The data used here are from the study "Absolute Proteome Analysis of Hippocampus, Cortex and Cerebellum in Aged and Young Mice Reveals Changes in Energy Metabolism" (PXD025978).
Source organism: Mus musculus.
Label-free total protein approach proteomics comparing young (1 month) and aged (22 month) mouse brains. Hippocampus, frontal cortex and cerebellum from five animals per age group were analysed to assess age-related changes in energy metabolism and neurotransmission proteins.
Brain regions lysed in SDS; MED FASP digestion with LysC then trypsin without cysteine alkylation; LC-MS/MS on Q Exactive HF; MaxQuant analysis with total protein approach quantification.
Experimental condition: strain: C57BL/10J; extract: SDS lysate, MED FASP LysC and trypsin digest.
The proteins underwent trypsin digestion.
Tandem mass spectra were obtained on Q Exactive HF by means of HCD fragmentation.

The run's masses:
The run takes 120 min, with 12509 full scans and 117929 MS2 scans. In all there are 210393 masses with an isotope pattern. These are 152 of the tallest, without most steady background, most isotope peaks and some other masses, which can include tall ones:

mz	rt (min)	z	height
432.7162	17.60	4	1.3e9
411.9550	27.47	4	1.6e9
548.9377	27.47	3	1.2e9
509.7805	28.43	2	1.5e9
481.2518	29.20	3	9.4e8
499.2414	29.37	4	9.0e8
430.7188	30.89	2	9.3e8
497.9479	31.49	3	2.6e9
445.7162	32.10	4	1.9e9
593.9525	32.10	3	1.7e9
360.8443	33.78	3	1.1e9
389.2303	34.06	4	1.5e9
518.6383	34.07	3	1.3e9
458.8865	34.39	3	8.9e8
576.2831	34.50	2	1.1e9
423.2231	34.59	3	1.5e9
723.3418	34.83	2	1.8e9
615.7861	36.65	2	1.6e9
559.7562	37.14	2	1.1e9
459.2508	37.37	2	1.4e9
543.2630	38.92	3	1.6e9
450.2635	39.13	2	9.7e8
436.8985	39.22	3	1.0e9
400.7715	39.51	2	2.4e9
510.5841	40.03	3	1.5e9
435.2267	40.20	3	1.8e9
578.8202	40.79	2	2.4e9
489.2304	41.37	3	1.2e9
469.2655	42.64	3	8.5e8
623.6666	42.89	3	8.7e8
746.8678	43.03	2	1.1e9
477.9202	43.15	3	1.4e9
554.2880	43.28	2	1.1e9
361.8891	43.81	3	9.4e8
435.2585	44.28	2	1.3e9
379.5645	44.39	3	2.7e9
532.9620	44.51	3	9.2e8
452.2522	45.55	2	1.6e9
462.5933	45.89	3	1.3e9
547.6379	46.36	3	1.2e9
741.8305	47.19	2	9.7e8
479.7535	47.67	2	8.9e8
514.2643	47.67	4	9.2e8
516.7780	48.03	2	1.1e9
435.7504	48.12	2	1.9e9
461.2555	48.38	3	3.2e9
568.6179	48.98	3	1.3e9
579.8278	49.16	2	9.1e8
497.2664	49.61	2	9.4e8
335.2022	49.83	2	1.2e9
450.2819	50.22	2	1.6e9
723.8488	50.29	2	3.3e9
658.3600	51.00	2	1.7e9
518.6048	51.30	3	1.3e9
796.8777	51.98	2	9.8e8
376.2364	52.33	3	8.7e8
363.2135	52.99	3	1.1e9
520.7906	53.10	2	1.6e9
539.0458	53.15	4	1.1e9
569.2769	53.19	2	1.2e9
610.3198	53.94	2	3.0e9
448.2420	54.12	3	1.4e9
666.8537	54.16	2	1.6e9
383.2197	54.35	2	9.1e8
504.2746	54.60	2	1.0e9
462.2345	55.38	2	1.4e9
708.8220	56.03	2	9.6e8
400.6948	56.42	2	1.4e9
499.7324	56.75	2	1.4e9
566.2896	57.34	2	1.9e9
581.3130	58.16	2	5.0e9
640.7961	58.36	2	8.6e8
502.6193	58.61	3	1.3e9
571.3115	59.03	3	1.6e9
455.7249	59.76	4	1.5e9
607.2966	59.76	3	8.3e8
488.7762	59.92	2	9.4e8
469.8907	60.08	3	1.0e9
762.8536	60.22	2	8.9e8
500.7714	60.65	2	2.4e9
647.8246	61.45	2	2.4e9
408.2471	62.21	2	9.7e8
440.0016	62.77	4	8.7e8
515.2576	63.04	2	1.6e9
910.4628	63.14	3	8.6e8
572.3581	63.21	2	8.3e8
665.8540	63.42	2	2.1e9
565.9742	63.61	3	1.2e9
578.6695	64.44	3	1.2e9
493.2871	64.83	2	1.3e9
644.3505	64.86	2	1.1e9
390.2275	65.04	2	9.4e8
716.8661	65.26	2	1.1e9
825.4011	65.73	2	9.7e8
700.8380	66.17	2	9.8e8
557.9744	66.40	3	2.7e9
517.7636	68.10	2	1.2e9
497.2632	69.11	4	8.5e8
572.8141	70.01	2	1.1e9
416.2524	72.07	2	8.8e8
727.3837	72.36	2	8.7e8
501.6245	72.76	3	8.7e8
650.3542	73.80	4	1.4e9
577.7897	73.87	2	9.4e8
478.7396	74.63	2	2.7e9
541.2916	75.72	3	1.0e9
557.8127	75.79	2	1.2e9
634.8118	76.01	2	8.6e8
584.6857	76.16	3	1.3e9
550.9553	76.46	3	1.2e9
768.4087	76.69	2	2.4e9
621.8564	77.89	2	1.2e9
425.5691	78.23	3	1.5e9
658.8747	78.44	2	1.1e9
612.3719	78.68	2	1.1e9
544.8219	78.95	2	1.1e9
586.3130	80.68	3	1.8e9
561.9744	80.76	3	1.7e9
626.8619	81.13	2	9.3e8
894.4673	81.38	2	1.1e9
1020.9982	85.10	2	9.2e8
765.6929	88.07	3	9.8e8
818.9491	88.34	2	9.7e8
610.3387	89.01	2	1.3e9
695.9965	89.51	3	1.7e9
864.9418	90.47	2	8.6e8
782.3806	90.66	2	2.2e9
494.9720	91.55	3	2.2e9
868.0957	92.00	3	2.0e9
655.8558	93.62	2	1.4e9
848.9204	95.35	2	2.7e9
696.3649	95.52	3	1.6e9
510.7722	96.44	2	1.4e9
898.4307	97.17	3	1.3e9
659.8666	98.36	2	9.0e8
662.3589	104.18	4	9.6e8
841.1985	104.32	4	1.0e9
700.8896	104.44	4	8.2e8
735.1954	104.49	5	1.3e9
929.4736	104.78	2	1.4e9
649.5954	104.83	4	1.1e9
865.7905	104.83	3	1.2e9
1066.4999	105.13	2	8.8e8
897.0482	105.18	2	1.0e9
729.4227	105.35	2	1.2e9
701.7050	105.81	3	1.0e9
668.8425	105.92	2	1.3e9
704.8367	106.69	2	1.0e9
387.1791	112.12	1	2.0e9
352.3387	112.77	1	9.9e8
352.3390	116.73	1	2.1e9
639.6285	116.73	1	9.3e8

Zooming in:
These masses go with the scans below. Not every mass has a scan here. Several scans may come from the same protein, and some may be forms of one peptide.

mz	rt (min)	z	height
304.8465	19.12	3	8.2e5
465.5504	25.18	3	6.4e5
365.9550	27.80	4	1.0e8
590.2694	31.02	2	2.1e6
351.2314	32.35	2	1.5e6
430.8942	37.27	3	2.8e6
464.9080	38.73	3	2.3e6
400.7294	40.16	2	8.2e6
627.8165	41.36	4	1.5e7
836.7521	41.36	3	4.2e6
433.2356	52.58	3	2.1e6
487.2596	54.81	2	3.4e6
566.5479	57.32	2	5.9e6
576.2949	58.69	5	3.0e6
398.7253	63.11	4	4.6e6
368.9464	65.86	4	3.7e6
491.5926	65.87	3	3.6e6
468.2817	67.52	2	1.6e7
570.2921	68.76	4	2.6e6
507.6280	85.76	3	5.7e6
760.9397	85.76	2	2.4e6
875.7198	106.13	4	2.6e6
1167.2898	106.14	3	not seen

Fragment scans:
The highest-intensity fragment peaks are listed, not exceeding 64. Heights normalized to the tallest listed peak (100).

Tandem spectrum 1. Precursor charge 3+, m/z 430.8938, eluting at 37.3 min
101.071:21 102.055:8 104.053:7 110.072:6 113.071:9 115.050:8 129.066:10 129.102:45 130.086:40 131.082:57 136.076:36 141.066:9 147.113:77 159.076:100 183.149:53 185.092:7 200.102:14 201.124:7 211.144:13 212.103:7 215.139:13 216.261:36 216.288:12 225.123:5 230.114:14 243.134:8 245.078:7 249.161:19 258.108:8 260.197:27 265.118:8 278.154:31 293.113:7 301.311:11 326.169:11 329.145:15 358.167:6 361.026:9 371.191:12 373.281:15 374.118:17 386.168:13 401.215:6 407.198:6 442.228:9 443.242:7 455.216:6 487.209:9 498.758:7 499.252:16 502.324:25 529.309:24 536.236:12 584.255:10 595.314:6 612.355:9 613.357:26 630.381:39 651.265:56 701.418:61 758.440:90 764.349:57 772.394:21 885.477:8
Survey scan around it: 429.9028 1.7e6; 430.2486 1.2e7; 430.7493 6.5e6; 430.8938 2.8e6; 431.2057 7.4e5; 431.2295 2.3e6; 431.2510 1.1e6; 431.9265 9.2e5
Peak assignments: 147.113 is y1 +K, 529.309 is y4 +PER, 772.394 is y7 +GGE, 885.477 is y8 +L, 443.242 is y8++, 129.102 is y1-H2O, 130.086 is y1-NH3, 498.758 is y9-H2O++, 499.252 is y9-NH3++, 249.161 is a2, 102.055 is immonium E, 136.076 is immonium Y
Possible identities:
- LYELGGEPERK [likely]
Apparently also in the isolation window: TGAQELLK, 2+, precursor 430.25. Ions: 159.076 is b2, 230.114 is b3, 260.197 is y2, 373.281 is y3, 502.324 is y4, 630.381 is y5, 701.418 is y6, 758.440 is y7

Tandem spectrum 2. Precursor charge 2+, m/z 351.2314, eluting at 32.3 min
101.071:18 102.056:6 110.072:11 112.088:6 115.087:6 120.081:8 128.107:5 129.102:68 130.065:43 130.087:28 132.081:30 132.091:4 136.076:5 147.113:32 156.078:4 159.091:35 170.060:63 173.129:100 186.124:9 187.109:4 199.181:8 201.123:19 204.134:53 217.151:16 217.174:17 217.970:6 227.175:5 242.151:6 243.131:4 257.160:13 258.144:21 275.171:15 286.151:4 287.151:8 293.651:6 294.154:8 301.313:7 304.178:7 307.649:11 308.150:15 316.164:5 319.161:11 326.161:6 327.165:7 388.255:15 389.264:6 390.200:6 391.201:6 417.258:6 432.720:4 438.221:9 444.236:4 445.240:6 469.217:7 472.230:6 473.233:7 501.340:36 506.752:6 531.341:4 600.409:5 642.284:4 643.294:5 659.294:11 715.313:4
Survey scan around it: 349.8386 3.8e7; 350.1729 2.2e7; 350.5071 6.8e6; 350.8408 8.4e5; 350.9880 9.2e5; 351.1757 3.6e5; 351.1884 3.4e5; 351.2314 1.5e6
Peak assignments: 147.113 is y1 +K, 388.255 is y4 +AGL, 501.340 is y5 +L, 600.409 is y6 +V, 201.123 is b2 +TV, 129.102 is y1-H2O, 130.087 is y1-NH3, 173.129 is a2, 242.151 is internal LAG
Possible identities:
- TVLAGLK [possible]
- TVLALGK [unlikely]

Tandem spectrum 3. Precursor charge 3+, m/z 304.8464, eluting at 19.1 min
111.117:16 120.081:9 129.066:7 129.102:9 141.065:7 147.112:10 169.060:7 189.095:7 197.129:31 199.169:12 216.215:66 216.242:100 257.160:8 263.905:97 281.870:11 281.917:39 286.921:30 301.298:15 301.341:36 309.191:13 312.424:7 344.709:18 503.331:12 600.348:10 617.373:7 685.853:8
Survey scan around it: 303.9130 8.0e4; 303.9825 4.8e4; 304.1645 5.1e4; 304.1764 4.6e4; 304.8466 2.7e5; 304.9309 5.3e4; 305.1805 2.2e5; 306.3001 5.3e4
Peak assignments: no ion series assigned
Possible identities: no confident match

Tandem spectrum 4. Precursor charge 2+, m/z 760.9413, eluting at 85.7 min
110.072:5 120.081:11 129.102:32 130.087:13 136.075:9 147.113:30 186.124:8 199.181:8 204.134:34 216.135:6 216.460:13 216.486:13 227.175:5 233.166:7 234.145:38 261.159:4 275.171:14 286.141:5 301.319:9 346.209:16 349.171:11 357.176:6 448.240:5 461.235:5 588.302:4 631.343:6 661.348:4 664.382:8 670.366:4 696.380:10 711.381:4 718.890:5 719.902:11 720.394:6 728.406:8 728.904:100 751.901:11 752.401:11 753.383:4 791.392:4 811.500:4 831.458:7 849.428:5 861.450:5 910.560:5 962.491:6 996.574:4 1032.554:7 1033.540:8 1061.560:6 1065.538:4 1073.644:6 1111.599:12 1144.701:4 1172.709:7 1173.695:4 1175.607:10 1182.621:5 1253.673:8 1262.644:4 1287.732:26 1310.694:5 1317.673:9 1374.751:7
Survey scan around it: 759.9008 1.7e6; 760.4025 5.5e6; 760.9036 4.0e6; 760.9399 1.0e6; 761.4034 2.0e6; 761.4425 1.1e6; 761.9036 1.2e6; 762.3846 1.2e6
Peak assignments: 147.113 is y1 +K, 234.145 is y2 +S, 349.171 is y3 +D, 448.240 is y4 +V, 227.175 is b2 +LL, 811.500 is b7, 910.560 is b8 +V, 1073.644 is b9 +Y, 1172.709 is b10 +V, 1287.732 is b11 +D, 1374.751 is b12 +S, 129.102 is y1-H2O, 130.087 is y1-NH3, 216.135 is y2-H2O, 199.181 is a2, 1144.701 is a10, 136.075 is immonium Y
Possible identities:
- LLSLLRDVYVDSK [confident]

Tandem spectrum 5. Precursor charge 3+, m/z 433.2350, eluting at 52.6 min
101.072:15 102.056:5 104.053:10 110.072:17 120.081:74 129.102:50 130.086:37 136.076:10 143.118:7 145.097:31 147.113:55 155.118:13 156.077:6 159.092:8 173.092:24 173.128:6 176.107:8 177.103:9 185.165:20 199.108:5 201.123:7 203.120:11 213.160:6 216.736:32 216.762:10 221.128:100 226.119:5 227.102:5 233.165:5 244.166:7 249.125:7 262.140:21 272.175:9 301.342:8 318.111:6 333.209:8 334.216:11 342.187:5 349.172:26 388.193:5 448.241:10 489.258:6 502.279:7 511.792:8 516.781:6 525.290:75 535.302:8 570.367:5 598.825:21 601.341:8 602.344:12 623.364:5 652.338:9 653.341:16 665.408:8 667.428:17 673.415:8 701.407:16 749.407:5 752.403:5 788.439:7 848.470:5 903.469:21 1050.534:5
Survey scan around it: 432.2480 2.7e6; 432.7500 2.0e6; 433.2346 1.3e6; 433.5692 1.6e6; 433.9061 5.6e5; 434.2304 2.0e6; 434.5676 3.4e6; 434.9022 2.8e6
Peak assignments: 147.113 is y1 +K, 262.140 is y2 +D, 349.172 is y3 +S, 448.241 is y4 +V, 525.290 is y9++, 598.825 is y10++ +F, 249.125 is b2 +TF, 129.102 is y1-H2O, 130.086 is y1-NH3, 516.781 is y9-NH3++, 221.128 is a2, 185.165 is internal LV-CO, 213.160 is internal LV, 342.187 is internal GQR, 489.258 is internal FGQR, 101.072 is immonium Q, 120.081 is immonium F
Possible identities:
- TFGQRFLVSDK [confident]

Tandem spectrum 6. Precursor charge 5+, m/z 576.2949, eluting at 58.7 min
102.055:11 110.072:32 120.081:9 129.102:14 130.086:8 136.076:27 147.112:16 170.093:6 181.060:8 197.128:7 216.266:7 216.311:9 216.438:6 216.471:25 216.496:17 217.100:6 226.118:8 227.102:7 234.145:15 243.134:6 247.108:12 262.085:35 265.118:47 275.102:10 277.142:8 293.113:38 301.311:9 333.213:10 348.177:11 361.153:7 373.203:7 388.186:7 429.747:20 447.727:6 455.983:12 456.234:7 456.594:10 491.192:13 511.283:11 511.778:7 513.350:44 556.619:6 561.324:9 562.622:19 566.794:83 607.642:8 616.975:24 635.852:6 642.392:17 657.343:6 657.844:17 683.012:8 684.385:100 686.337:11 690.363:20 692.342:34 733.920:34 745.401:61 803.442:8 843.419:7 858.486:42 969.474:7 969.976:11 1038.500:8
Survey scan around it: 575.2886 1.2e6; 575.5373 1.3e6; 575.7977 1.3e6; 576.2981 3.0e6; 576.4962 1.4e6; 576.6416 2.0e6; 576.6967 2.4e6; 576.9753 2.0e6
Peak assignments: 147.112 is y1 +K, 234.145 is y2 +S, 333.213 is y3 +V, 561.324 is y5 +EV, 690.363 is y6 +E, 803.442 is y7 +I, 657.844 is b11++, 843.419 is b14++ +RSQ, 562.622 is b14+++, 616.975 is b15+++ +Y, 692.342 is b17+++ +PE, 129.102 is y1-H2O, 130.086 is y1-NH3, 102.055 is immonium E, 110.072 is immonium H, 136.076 is immonium Y
Possible identities:
- HPSTRDLLQEHRSQYPEIEEVVSK [probable]

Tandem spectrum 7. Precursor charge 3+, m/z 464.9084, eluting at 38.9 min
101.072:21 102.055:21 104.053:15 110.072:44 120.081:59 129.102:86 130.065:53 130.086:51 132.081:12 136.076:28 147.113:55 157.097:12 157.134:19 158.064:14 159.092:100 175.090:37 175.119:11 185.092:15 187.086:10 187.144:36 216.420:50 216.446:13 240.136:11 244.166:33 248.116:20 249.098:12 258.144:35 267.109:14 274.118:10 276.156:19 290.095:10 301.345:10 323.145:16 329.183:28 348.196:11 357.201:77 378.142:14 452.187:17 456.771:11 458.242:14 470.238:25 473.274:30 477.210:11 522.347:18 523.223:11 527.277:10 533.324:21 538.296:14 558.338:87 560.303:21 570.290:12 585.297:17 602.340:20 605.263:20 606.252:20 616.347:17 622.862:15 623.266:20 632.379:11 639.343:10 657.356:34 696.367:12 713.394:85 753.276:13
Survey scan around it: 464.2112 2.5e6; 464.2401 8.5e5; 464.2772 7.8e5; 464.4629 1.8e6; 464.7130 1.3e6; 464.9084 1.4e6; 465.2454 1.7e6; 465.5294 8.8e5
Peak assignments: 147.113 is y1 +K, 473.274 is y4 +PTQ, 560.303 is y5 +S, 657.356 is y6 +P, 329.183 is y6++, 623.266 is b5, 129.102 is y1-H2O, 130.086 is y1-NH3, 258.144 is y2-NH3, 639.343 is y6-H2O, 248.116 is b2-H2O, 249.098 is b2-NH3, 378.142 is b3-NH3, 477.210 is b4-NH3, 605.263 is b5-H2O, 606.252 is b5-NH3, 101.072 is a1, 102.055 is immonium E, 110.072 is immonium H
Possible identities:
- QHEVEIPSPTQK [probable]
Apparently also in the isolation window: ANHEADDWCVPSREPK, 4+, precursor 464.21. Ions: 244.166 is y2, 323.145 is b3, 452.187 is b4, 523.223 is b5, 713.394 is y6, 753.276 is b7

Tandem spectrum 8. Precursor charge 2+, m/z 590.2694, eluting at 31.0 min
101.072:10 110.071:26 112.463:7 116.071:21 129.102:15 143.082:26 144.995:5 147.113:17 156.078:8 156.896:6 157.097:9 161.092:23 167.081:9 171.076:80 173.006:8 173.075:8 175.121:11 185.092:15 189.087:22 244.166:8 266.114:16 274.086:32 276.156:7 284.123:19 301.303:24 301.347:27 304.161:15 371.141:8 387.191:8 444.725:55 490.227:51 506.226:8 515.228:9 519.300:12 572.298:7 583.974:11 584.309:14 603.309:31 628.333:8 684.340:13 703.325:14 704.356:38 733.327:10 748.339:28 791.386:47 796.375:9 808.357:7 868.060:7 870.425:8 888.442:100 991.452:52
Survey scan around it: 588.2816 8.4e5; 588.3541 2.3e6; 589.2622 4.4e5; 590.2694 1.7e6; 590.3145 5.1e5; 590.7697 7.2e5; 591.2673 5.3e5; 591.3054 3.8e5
Peak assignments: 175.121 is y1 +R, 304.161 is y2 +E, 490.227 is y4 +GE, 603.309 is y5 +L, 704.356 is y6 +T, 791.386 is y7 +S, 888.442 is y8 +P, 444.725 is y8++, 991.452 is y9 +C, 189.087 is b2 +ST, 387.191 is y7-H2O++, 870.425 is y8-H2O, 171.076 is b2-H2O, 274.086 is b3-H2O, 371.141 is b4-H2O, 161.092 is a2, 157.097 is internal PS-CO, 167.081 is internal PS-H2O, 185.092 is internal PS
Possible identities:
- STCPSTLGEER [confident]

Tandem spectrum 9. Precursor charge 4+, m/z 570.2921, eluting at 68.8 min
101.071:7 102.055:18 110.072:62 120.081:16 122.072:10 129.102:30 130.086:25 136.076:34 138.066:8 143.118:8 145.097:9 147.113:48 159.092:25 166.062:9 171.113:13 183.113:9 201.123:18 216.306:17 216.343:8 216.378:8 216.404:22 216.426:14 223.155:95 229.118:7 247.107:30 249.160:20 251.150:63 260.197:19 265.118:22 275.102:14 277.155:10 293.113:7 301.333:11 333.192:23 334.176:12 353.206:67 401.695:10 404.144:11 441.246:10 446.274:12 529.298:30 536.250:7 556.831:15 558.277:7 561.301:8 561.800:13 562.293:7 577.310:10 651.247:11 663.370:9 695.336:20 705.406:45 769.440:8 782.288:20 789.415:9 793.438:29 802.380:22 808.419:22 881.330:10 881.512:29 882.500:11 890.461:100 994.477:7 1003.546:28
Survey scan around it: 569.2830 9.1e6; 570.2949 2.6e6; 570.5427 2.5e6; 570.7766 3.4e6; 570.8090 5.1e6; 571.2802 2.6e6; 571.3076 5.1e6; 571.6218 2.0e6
Peak assignments: 147.113 is y1 +K, 705.406 is y6, 353.206 is y6++, 793.438 is y14++, 529.298 is y14+++, 293.113 is b2 +EY, 129.102 is y1-H2O, 130.086 is y1-NH3, 275.102 is b2-H2O, 404.144 is b3-H2O, 102.055 is a1, 265.118 is a2, 101.071 is immonium Q, 120.081 is immonium F, 136.076 is immonium Y
Possible identities:
- EYEVGDPGQRTLLDPGRFTK [possible]

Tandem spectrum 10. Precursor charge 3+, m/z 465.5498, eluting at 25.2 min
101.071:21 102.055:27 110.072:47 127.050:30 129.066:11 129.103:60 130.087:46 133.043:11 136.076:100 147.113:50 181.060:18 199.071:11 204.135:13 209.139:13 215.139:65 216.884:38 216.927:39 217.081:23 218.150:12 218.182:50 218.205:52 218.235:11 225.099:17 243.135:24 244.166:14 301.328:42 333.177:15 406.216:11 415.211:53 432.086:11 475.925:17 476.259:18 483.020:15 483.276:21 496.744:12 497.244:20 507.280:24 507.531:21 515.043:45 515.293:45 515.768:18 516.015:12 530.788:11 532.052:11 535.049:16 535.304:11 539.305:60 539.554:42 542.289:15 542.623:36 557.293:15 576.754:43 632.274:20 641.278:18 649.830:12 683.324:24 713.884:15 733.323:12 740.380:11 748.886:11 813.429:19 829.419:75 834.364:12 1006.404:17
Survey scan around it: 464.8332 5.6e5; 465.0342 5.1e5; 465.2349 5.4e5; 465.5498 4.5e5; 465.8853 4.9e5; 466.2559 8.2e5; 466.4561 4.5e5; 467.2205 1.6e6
Peak assignments: 147.113 is y1 +K, 333.177 is y3 +AD, 829.419 is y7, 415.211 is y7++, 496.744 is y8++ +Y, 576.754 is y10++ +GC, 641.278 is y11++ +E, 243.135 is b2 +LE, 129.103 is y1-H2O, 130.087 is y1-NH3, 632.274 is y11-H2O++, 215.139 is a2, 497.244 is internal PQRD, 101.071 is immonium Q, 102.055 is immonium E, 136.076 is immonium Y
Possible identities:
- LEGCYPQRDADK [confident]

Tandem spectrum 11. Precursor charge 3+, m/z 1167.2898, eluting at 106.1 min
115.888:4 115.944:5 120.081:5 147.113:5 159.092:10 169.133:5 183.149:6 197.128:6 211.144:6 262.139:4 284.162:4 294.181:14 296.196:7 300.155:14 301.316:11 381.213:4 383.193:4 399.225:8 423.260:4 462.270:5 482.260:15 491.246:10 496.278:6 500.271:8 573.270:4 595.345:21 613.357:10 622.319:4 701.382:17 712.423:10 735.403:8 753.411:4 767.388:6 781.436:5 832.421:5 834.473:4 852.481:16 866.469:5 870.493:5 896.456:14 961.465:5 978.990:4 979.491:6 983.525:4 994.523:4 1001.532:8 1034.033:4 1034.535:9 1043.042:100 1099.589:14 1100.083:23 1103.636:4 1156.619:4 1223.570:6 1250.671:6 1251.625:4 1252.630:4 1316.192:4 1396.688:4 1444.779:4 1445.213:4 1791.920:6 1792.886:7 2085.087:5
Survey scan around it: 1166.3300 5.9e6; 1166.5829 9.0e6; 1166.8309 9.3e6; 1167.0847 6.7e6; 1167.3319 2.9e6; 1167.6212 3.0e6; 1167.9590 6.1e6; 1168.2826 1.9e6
Peak assignments: 147.113 is y1 +K, 423.260 is y3 +YI, 1396.688 is y11, 1791.920 is y15, 896.456 is y15++, 994.523 is y17++ +PV, 2085.087 is y18 +P, 1043.042 is y18++, 1099.589 is y19++ +I, 300.155 is b3 +DAI, 399.225 is b4 +V, 500.271 is b5 +T, 613.357 is b6 +I, 712.423 is b7 +V, 870.493 is b9 +SA, 1001.532 is b10 +M, 1034.033 is y18-H2O++, 1034.535 is y18-NH3++, 381.213 is b4-H2O, 482.260 is b5-H2O, 595.345 is b6-H2O, 852.481 is b9-H2O, 983.525 is b10-H2O, 169.133 is internal PV-CO, 183.149 is internal IP-CO, 197.128 is internal PV, 211.144 is internal IP, 294.181 is internal PPV, 622.319 is internal PLANPE, 120.081 is immonium F, 1100.083 is y19++ isotope
Possible identities:
- DAIVTIVSAMSTIIPPVPLANPENQFRSDYIK [probable]

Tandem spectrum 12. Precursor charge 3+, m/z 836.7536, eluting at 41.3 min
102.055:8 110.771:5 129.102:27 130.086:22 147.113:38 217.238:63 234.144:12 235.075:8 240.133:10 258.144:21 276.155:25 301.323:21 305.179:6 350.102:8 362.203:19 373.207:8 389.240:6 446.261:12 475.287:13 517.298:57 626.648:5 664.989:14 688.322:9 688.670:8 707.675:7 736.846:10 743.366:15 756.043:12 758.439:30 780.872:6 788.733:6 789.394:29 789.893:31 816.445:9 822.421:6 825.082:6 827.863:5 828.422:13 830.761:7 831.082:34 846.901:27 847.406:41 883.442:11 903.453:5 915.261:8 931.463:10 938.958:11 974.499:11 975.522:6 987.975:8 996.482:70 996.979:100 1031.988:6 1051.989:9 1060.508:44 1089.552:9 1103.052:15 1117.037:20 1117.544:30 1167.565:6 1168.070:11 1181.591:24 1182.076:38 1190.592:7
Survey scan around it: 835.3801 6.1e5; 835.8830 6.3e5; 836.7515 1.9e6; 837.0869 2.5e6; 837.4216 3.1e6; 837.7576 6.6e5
Peak assignments: 147.113 is y1 +K, 276.155 is y2 +E, 389.240 is y3 +L, 446.261 is y4 +G, 517.298 is y5 +A, 816.445 is y8 +LAD, 931.463 is y9 +D, 883.442 is y16++, 756.043 is y20+++, 743.366 is b6, 789.394 is b13++, 846.901 is b14++ +D, 903.453 is b15++ +L, 938.958 is b16++ +A, 996.482 is b17++ +D, 1031.988 is b18++ +A, 1060.508 is b19++ +G, 1117.037 is b20++ +L, 1181.591 is b21++ +E, 129.102 is y1-H2O, 130.086 is y1-NH3, 258.144 is y2-H2O, 780.872 is b13-NH3++, 987.975 is b17-NH3++, 1051.989 is b19-NH3++, 830.761 is prec-H2O+++, 831.082 is prec-NH3+++, 102.055 is immonium E, 789.893 is b13++ isotope, 847.406 is b14++ isotope, 996.979 is b17++ isotope, 1117.544 is b20++ isotope
Possible identities:
- IETQRDIHQRANDDLADAGLEK [probable]

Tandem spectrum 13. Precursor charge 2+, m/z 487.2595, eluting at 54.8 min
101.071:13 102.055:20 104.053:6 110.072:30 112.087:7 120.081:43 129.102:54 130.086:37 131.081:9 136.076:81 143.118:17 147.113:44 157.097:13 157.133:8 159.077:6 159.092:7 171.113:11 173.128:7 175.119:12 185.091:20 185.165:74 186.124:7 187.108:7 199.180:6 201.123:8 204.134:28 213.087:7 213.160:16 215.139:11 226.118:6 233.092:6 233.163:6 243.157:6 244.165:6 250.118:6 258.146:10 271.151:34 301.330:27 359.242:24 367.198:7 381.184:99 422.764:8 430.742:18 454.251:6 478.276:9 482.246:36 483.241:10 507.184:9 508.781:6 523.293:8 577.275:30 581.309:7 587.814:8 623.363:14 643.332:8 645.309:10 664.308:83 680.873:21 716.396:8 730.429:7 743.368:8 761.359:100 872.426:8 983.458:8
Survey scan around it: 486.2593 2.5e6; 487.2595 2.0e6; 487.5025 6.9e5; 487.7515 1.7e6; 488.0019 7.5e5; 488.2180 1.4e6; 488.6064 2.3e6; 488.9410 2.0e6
Peak assignments: 175.119 is y1 +R, 359.242 is y3 +LA, 577.275 is y5 +CD, 664.308 is y6 +S, 761.359 is y7 +P, 381.184 is y7++, 213.160 is b2 +VL, 482.246 is b5-H2O, 185.165 is a2, 112.087 is immonium R-NH3
Possible identities:
- VLPSCDLAR [confident]

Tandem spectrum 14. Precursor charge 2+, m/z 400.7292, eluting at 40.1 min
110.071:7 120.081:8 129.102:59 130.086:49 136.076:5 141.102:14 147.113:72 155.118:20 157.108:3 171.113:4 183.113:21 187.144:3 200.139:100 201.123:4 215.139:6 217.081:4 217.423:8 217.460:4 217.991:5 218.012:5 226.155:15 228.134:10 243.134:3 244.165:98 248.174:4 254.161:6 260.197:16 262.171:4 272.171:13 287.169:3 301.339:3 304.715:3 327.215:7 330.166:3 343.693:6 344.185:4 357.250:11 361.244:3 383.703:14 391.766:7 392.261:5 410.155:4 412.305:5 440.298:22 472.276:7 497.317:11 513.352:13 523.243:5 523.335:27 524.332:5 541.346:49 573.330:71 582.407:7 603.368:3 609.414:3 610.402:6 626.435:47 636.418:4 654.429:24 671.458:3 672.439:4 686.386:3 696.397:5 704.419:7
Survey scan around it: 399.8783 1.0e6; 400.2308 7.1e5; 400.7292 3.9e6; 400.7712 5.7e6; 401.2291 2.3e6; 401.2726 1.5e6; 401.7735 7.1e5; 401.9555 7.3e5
Peak assignments: 147.113 is y1 +K, 244.165 is y2 +P, 357.250 is y3 +I, 472.276 is y4 +D, 573.330 is y5 +T, 287.169 is y5++, 228.134 is b2 +NI, 129.102 is y1-H2O, 130.086 is y1-NH3, 226.155 is y2-H2O, 200.139 is a2, 187.144 is internal IT-CO, 215.139 is internal IT, 217.081 is internal TD, 330.166 is internal ITD
Possible identities:
- NITDIPK [likely]

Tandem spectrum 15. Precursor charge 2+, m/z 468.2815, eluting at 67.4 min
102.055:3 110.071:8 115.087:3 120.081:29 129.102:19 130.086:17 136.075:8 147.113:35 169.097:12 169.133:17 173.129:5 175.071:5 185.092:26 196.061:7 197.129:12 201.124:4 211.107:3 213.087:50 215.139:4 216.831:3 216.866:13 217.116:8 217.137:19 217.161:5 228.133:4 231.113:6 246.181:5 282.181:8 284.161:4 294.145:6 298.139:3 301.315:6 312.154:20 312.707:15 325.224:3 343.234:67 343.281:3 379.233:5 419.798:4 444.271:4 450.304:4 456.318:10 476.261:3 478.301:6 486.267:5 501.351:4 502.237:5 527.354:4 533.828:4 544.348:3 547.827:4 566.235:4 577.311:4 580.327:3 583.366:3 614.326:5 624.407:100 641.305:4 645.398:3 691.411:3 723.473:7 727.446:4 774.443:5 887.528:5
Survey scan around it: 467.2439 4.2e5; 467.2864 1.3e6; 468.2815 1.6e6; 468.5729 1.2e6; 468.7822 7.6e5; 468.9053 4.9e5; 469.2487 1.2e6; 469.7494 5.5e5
Peak assignments: 147.113 is y1 +K, 246.181 is y2 +V, 343.234 is y3 +P, 456.318 is y4 +L, 527.354 is y5 +A, 624.407 is y6 +P, 312.707 is y6++, 723.473 is y7 +V, 213.087 is b2 +DP, 312.154 is b3 +V, 129.102 is y1-H2O, 130.086 is y1-NH3, 325.224 is y3-H2O, 294.145 is b3-H2O, 185.092 is a2, 284.161 is a3, 169.097 is internal PA, 169.133 is internal PV-CO, 197.129 is internal PV, 282.181 is internal PAL, 379.233 is internal PALP, 478.301 is internal PVPAL
Possible identities:
- DPVPALPVK [confident]

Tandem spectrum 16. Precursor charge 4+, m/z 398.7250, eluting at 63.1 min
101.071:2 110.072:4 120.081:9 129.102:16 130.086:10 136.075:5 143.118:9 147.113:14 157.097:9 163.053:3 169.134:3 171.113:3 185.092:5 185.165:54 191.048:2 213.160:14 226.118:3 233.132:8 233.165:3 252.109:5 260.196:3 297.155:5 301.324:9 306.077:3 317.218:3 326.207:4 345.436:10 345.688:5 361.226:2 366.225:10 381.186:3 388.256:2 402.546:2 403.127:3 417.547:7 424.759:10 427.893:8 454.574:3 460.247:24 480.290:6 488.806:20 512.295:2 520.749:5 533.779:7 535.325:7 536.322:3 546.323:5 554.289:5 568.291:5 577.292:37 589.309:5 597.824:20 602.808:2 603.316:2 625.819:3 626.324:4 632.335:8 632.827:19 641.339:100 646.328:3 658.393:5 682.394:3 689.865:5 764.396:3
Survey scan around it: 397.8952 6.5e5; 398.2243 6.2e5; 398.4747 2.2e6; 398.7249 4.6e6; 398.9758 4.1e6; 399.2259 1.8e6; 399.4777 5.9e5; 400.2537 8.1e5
Peak assignments: 147.113 is y1 +K, 260.196 is y2 +L, 317.218 is y3 +G, 488.806 is y8++, 326.207 is y8+++, 546.323 is y9++ +D, 597.824 is y10++ +C, 641.339 is y11++ +S, 427.893 is y11+++, 689.865 is y12++ +P, 460.247 is y12+++, 345.436 is y12++++, 213.160 is b2 +VL, 129.102 is y1-H2O, 130.086 is y1-NH3, 589.309 is y10-NH3++, 632.335 is y11-H2O++, 632.827 is y11-NH3++, 185.165 is a2, 143.118 is internal GL-CO, 157.097 is internal PS-CO, 163.053 is internal SC-CO, 171.113 is internal GL, 185.092 is internal PS, 191.048 is internal SC, 306.077 is internal SCD, 403.127 is internal PSCD, 136.075 is immonium Y, 345.688 is y12++++ isotope
Possible identities:
- VLPSCDLARRYGLK via the M+1 peak [confident]

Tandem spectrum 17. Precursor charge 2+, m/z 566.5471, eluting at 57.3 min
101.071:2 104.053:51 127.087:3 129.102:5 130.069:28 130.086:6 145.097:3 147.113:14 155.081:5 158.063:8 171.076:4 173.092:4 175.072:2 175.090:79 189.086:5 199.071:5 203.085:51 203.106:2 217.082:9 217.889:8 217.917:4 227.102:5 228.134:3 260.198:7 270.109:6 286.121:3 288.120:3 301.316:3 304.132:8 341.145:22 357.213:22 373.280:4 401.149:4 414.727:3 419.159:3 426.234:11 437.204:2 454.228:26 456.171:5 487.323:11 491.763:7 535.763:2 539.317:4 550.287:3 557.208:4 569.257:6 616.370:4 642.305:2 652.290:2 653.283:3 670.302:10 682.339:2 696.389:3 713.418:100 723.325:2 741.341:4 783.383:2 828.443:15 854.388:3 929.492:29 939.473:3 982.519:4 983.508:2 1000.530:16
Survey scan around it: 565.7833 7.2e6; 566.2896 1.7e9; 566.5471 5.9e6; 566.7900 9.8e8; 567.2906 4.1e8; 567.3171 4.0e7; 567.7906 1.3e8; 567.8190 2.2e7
Peak assignments: no ion series assigned
Possible identities: unknown
Seems to contain ions of: MATDPENIIK, 2+, precursor 566.29. Ions: 147.113 is y1, 203.085 is b2, 260.198 is y2, 304.132 is b3, 373.280 is y3, 419.159 is b4, 487.323 is y4, 616.370 is y5, 713.418 is y6, 828.443 is y7, 929.492 is y8, 1000.530 is y9

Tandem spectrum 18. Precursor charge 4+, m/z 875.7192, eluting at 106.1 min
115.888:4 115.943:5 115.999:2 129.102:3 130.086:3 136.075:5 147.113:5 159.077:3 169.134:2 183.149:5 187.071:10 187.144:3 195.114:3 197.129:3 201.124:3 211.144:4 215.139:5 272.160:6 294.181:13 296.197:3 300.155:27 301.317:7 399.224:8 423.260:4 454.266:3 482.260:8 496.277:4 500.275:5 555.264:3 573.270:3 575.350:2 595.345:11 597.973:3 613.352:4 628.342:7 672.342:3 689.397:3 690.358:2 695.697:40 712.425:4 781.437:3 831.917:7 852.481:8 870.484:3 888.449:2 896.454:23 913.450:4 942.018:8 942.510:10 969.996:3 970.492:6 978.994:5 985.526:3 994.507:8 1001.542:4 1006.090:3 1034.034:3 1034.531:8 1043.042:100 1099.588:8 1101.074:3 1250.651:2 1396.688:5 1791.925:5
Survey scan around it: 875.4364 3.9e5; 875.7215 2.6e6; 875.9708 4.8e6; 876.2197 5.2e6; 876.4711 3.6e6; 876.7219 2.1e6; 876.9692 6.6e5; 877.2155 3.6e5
Same neutral mass as scan 11, at another charge and at about the same time. Recurring here: that scan's b10, y1, y3, y11, y15++, y17++, y18++ and y19++.
Peak assignments: 147.113 is y1 +K, 423.260 is y3 +YI, 1396.688 is y11, 896.454 is y15++, 597.973 is y15+++, 994.507 is y17++ +PV, 1043.042 is y18++ +P, 695.697 is y18+++, 1099.588 is y19++ +I, 187.071 is b2 +DA, 300.155 is b3 +I, 399.224 is b4 +V, 500.275 is b5 +T, 613.352 is b6 +I, 712.425 is b7 +V, 870.484 is b9 +SA, 1001.542 is b10 +M, 129.102 is y1-H2O, 130.086 is y1-NH3, 1034.034 is y18-H2O++, 482.260 is b5-H2O, 595.345 is b6-H2O, 781.437 is b8-H2O, 852.481 is b9-H2O, 159.077 is a2, 272.160 is a3, 169.134 is internal PV-CO, 183.149 is internal IP-CO, 187.144 is internal TI-CO, 195.114 is internal PP, 197.129 is internal PV, 201.124 is internal VT, 211.144 is internal IP, 215.139 is internal TI, 294.181 is internal PPV, 136.075 is immonium Y
Possible identities:
- DAIVTIVSAMSTIIPPVPLANPENQFRSDYIK [probable]

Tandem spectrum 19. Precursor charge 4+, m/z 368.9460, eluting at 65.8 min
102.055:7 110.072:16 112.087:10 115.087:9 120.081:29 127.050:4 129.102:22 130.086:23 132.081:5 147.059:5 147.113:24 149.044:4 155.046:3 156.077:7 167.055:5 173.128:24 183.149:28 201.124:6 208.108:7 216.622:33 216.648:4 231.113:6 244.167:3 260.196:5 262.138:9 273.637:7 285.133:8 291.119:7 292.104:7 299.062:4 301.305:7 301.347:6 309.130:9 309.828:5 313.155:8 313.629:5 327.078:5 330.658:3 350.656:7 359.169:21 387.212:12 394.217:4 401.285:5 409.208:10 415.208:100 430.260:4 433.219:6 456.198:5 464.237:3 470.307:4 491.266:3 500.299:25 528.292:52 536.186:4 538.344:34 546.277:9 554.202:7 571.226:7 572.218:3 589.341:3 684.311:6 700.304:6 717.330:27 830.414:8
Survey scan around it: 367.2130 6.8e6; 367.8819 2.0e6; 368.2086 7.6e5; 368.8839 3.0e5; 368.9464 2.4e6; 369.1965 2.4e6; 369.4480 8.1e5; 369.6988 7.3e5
Peak assignments: 147.113 is y1 +K, 262.138 is y2 +D, 409.208 is y3 +F, 273.637 is y4++ +H, 330.658 is y5++ +N, 717.330 is y6 +G, 359.169 is y6++, 830.414 is y7 +I, 464.237 is y8++ +P, 309.828 is y8+++, 433.219 is b3 +EFR, 129.102 is y1-H2O, 130.086 is y1-NH3, 700.304 is y6-NH3, 350.656 is y6-NH3++, 415.208 is b3-H2O, 208.108 is b3-H2O++, 528.292 is b4-H2O, 102.055 is a1, 285.133 is internal HF, 309.130 is internal GNH, 456.198 is internal GNHF, 110.072 is immonium H, 112.087 is immonium R-NH3, 120.081 is immonium F
Possible identities:
- EFRLPIGNHFDK [confident]

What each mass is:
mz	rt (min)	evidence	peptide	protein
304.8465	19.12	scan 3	unknown	-
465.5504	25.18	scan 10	LEGCYPQRDADK	Tspan6
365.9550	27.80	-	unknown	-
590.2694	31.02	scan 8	STCPSTLGEER	Pnkd
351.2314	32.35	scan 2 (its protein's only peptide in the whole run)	TVLAGLK (only a guess)	BC005685 protein (Q99J11), if the peptide is right (rests on one peptide)
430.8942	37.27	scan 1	LYELGGEPERK (uncertain)	Arid1a, if the peptide is right
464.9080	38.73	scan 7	QHEVEIPSPTQK	Pde4d
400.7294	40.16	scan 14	NITDIPK (uncertain)	Ndufaf4, if the peptide is right
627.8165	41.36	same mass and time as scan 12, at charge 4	IETQRDIHQRANDDLADAGLEK	Rragc (or a close relative)
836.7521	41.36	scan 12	IETQRDIHQRANDDLADAGLEK	Rragc (or a close relative)
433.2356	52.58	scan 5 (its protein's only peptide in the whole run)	TFGQRFLVSDK	Dpp7 (rests on one peptide)
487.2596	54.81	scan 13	VLPSCDLAR	Dhrs1
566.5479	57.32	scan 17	unknown	-
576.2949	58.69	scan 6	HPSTRDLLQEHRSQYPEIEEVVSK	Ndufaf4
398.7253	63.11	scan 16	VLPSCDLARRYGLK via the M+1 peak	Dhrs1
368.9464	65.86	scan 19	EFRLPIGNHFDK	Ndufaf4
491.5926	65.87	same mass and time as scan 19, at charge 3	EFRLPIGNHFDK	Ndufaf4
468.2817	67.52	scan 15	DPVPALPVK	Ndufaf4
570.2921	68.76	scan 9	EYEVGDPGQRTLLDPGRFTK (uncertain)	Arid1a, if the peptide is right
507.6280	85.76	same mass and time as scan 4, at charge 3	LLSLLRDVYVDSK	Ndufaf4
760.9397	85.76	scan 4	LLSLLRDVYVDSK	Ndufaf4
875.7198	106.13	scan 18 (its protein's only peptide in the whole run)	DAIVTIVSAMSTIIPPVPLANPENQFRSDYIK	Gnal (rests on one peptide)
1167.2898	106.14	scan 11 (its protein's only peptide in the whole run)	DAIVTIVSAMSTIIPPVPLANPENQFRSDYIK	Gnal (rests on one peptide)

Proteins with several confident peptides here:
- Scans 4, 6, 15 and 19: 4 peptides of NADH dehydrogenase [ubiquinone] 1 alpha subcomplex assembly factor 4 (Ndufaf4, Q9D1H6). These scans cover residues 33-56, 61-82 and 91-102 of its 173 residues. Scan 14 may belong here too.
- Scans 13 and 16: 2 peptides of Dehydrogenase/reductase SDR family member 1 (Dhrs1, Q99L04). These scans cover residues 252-265 of its 313 residues.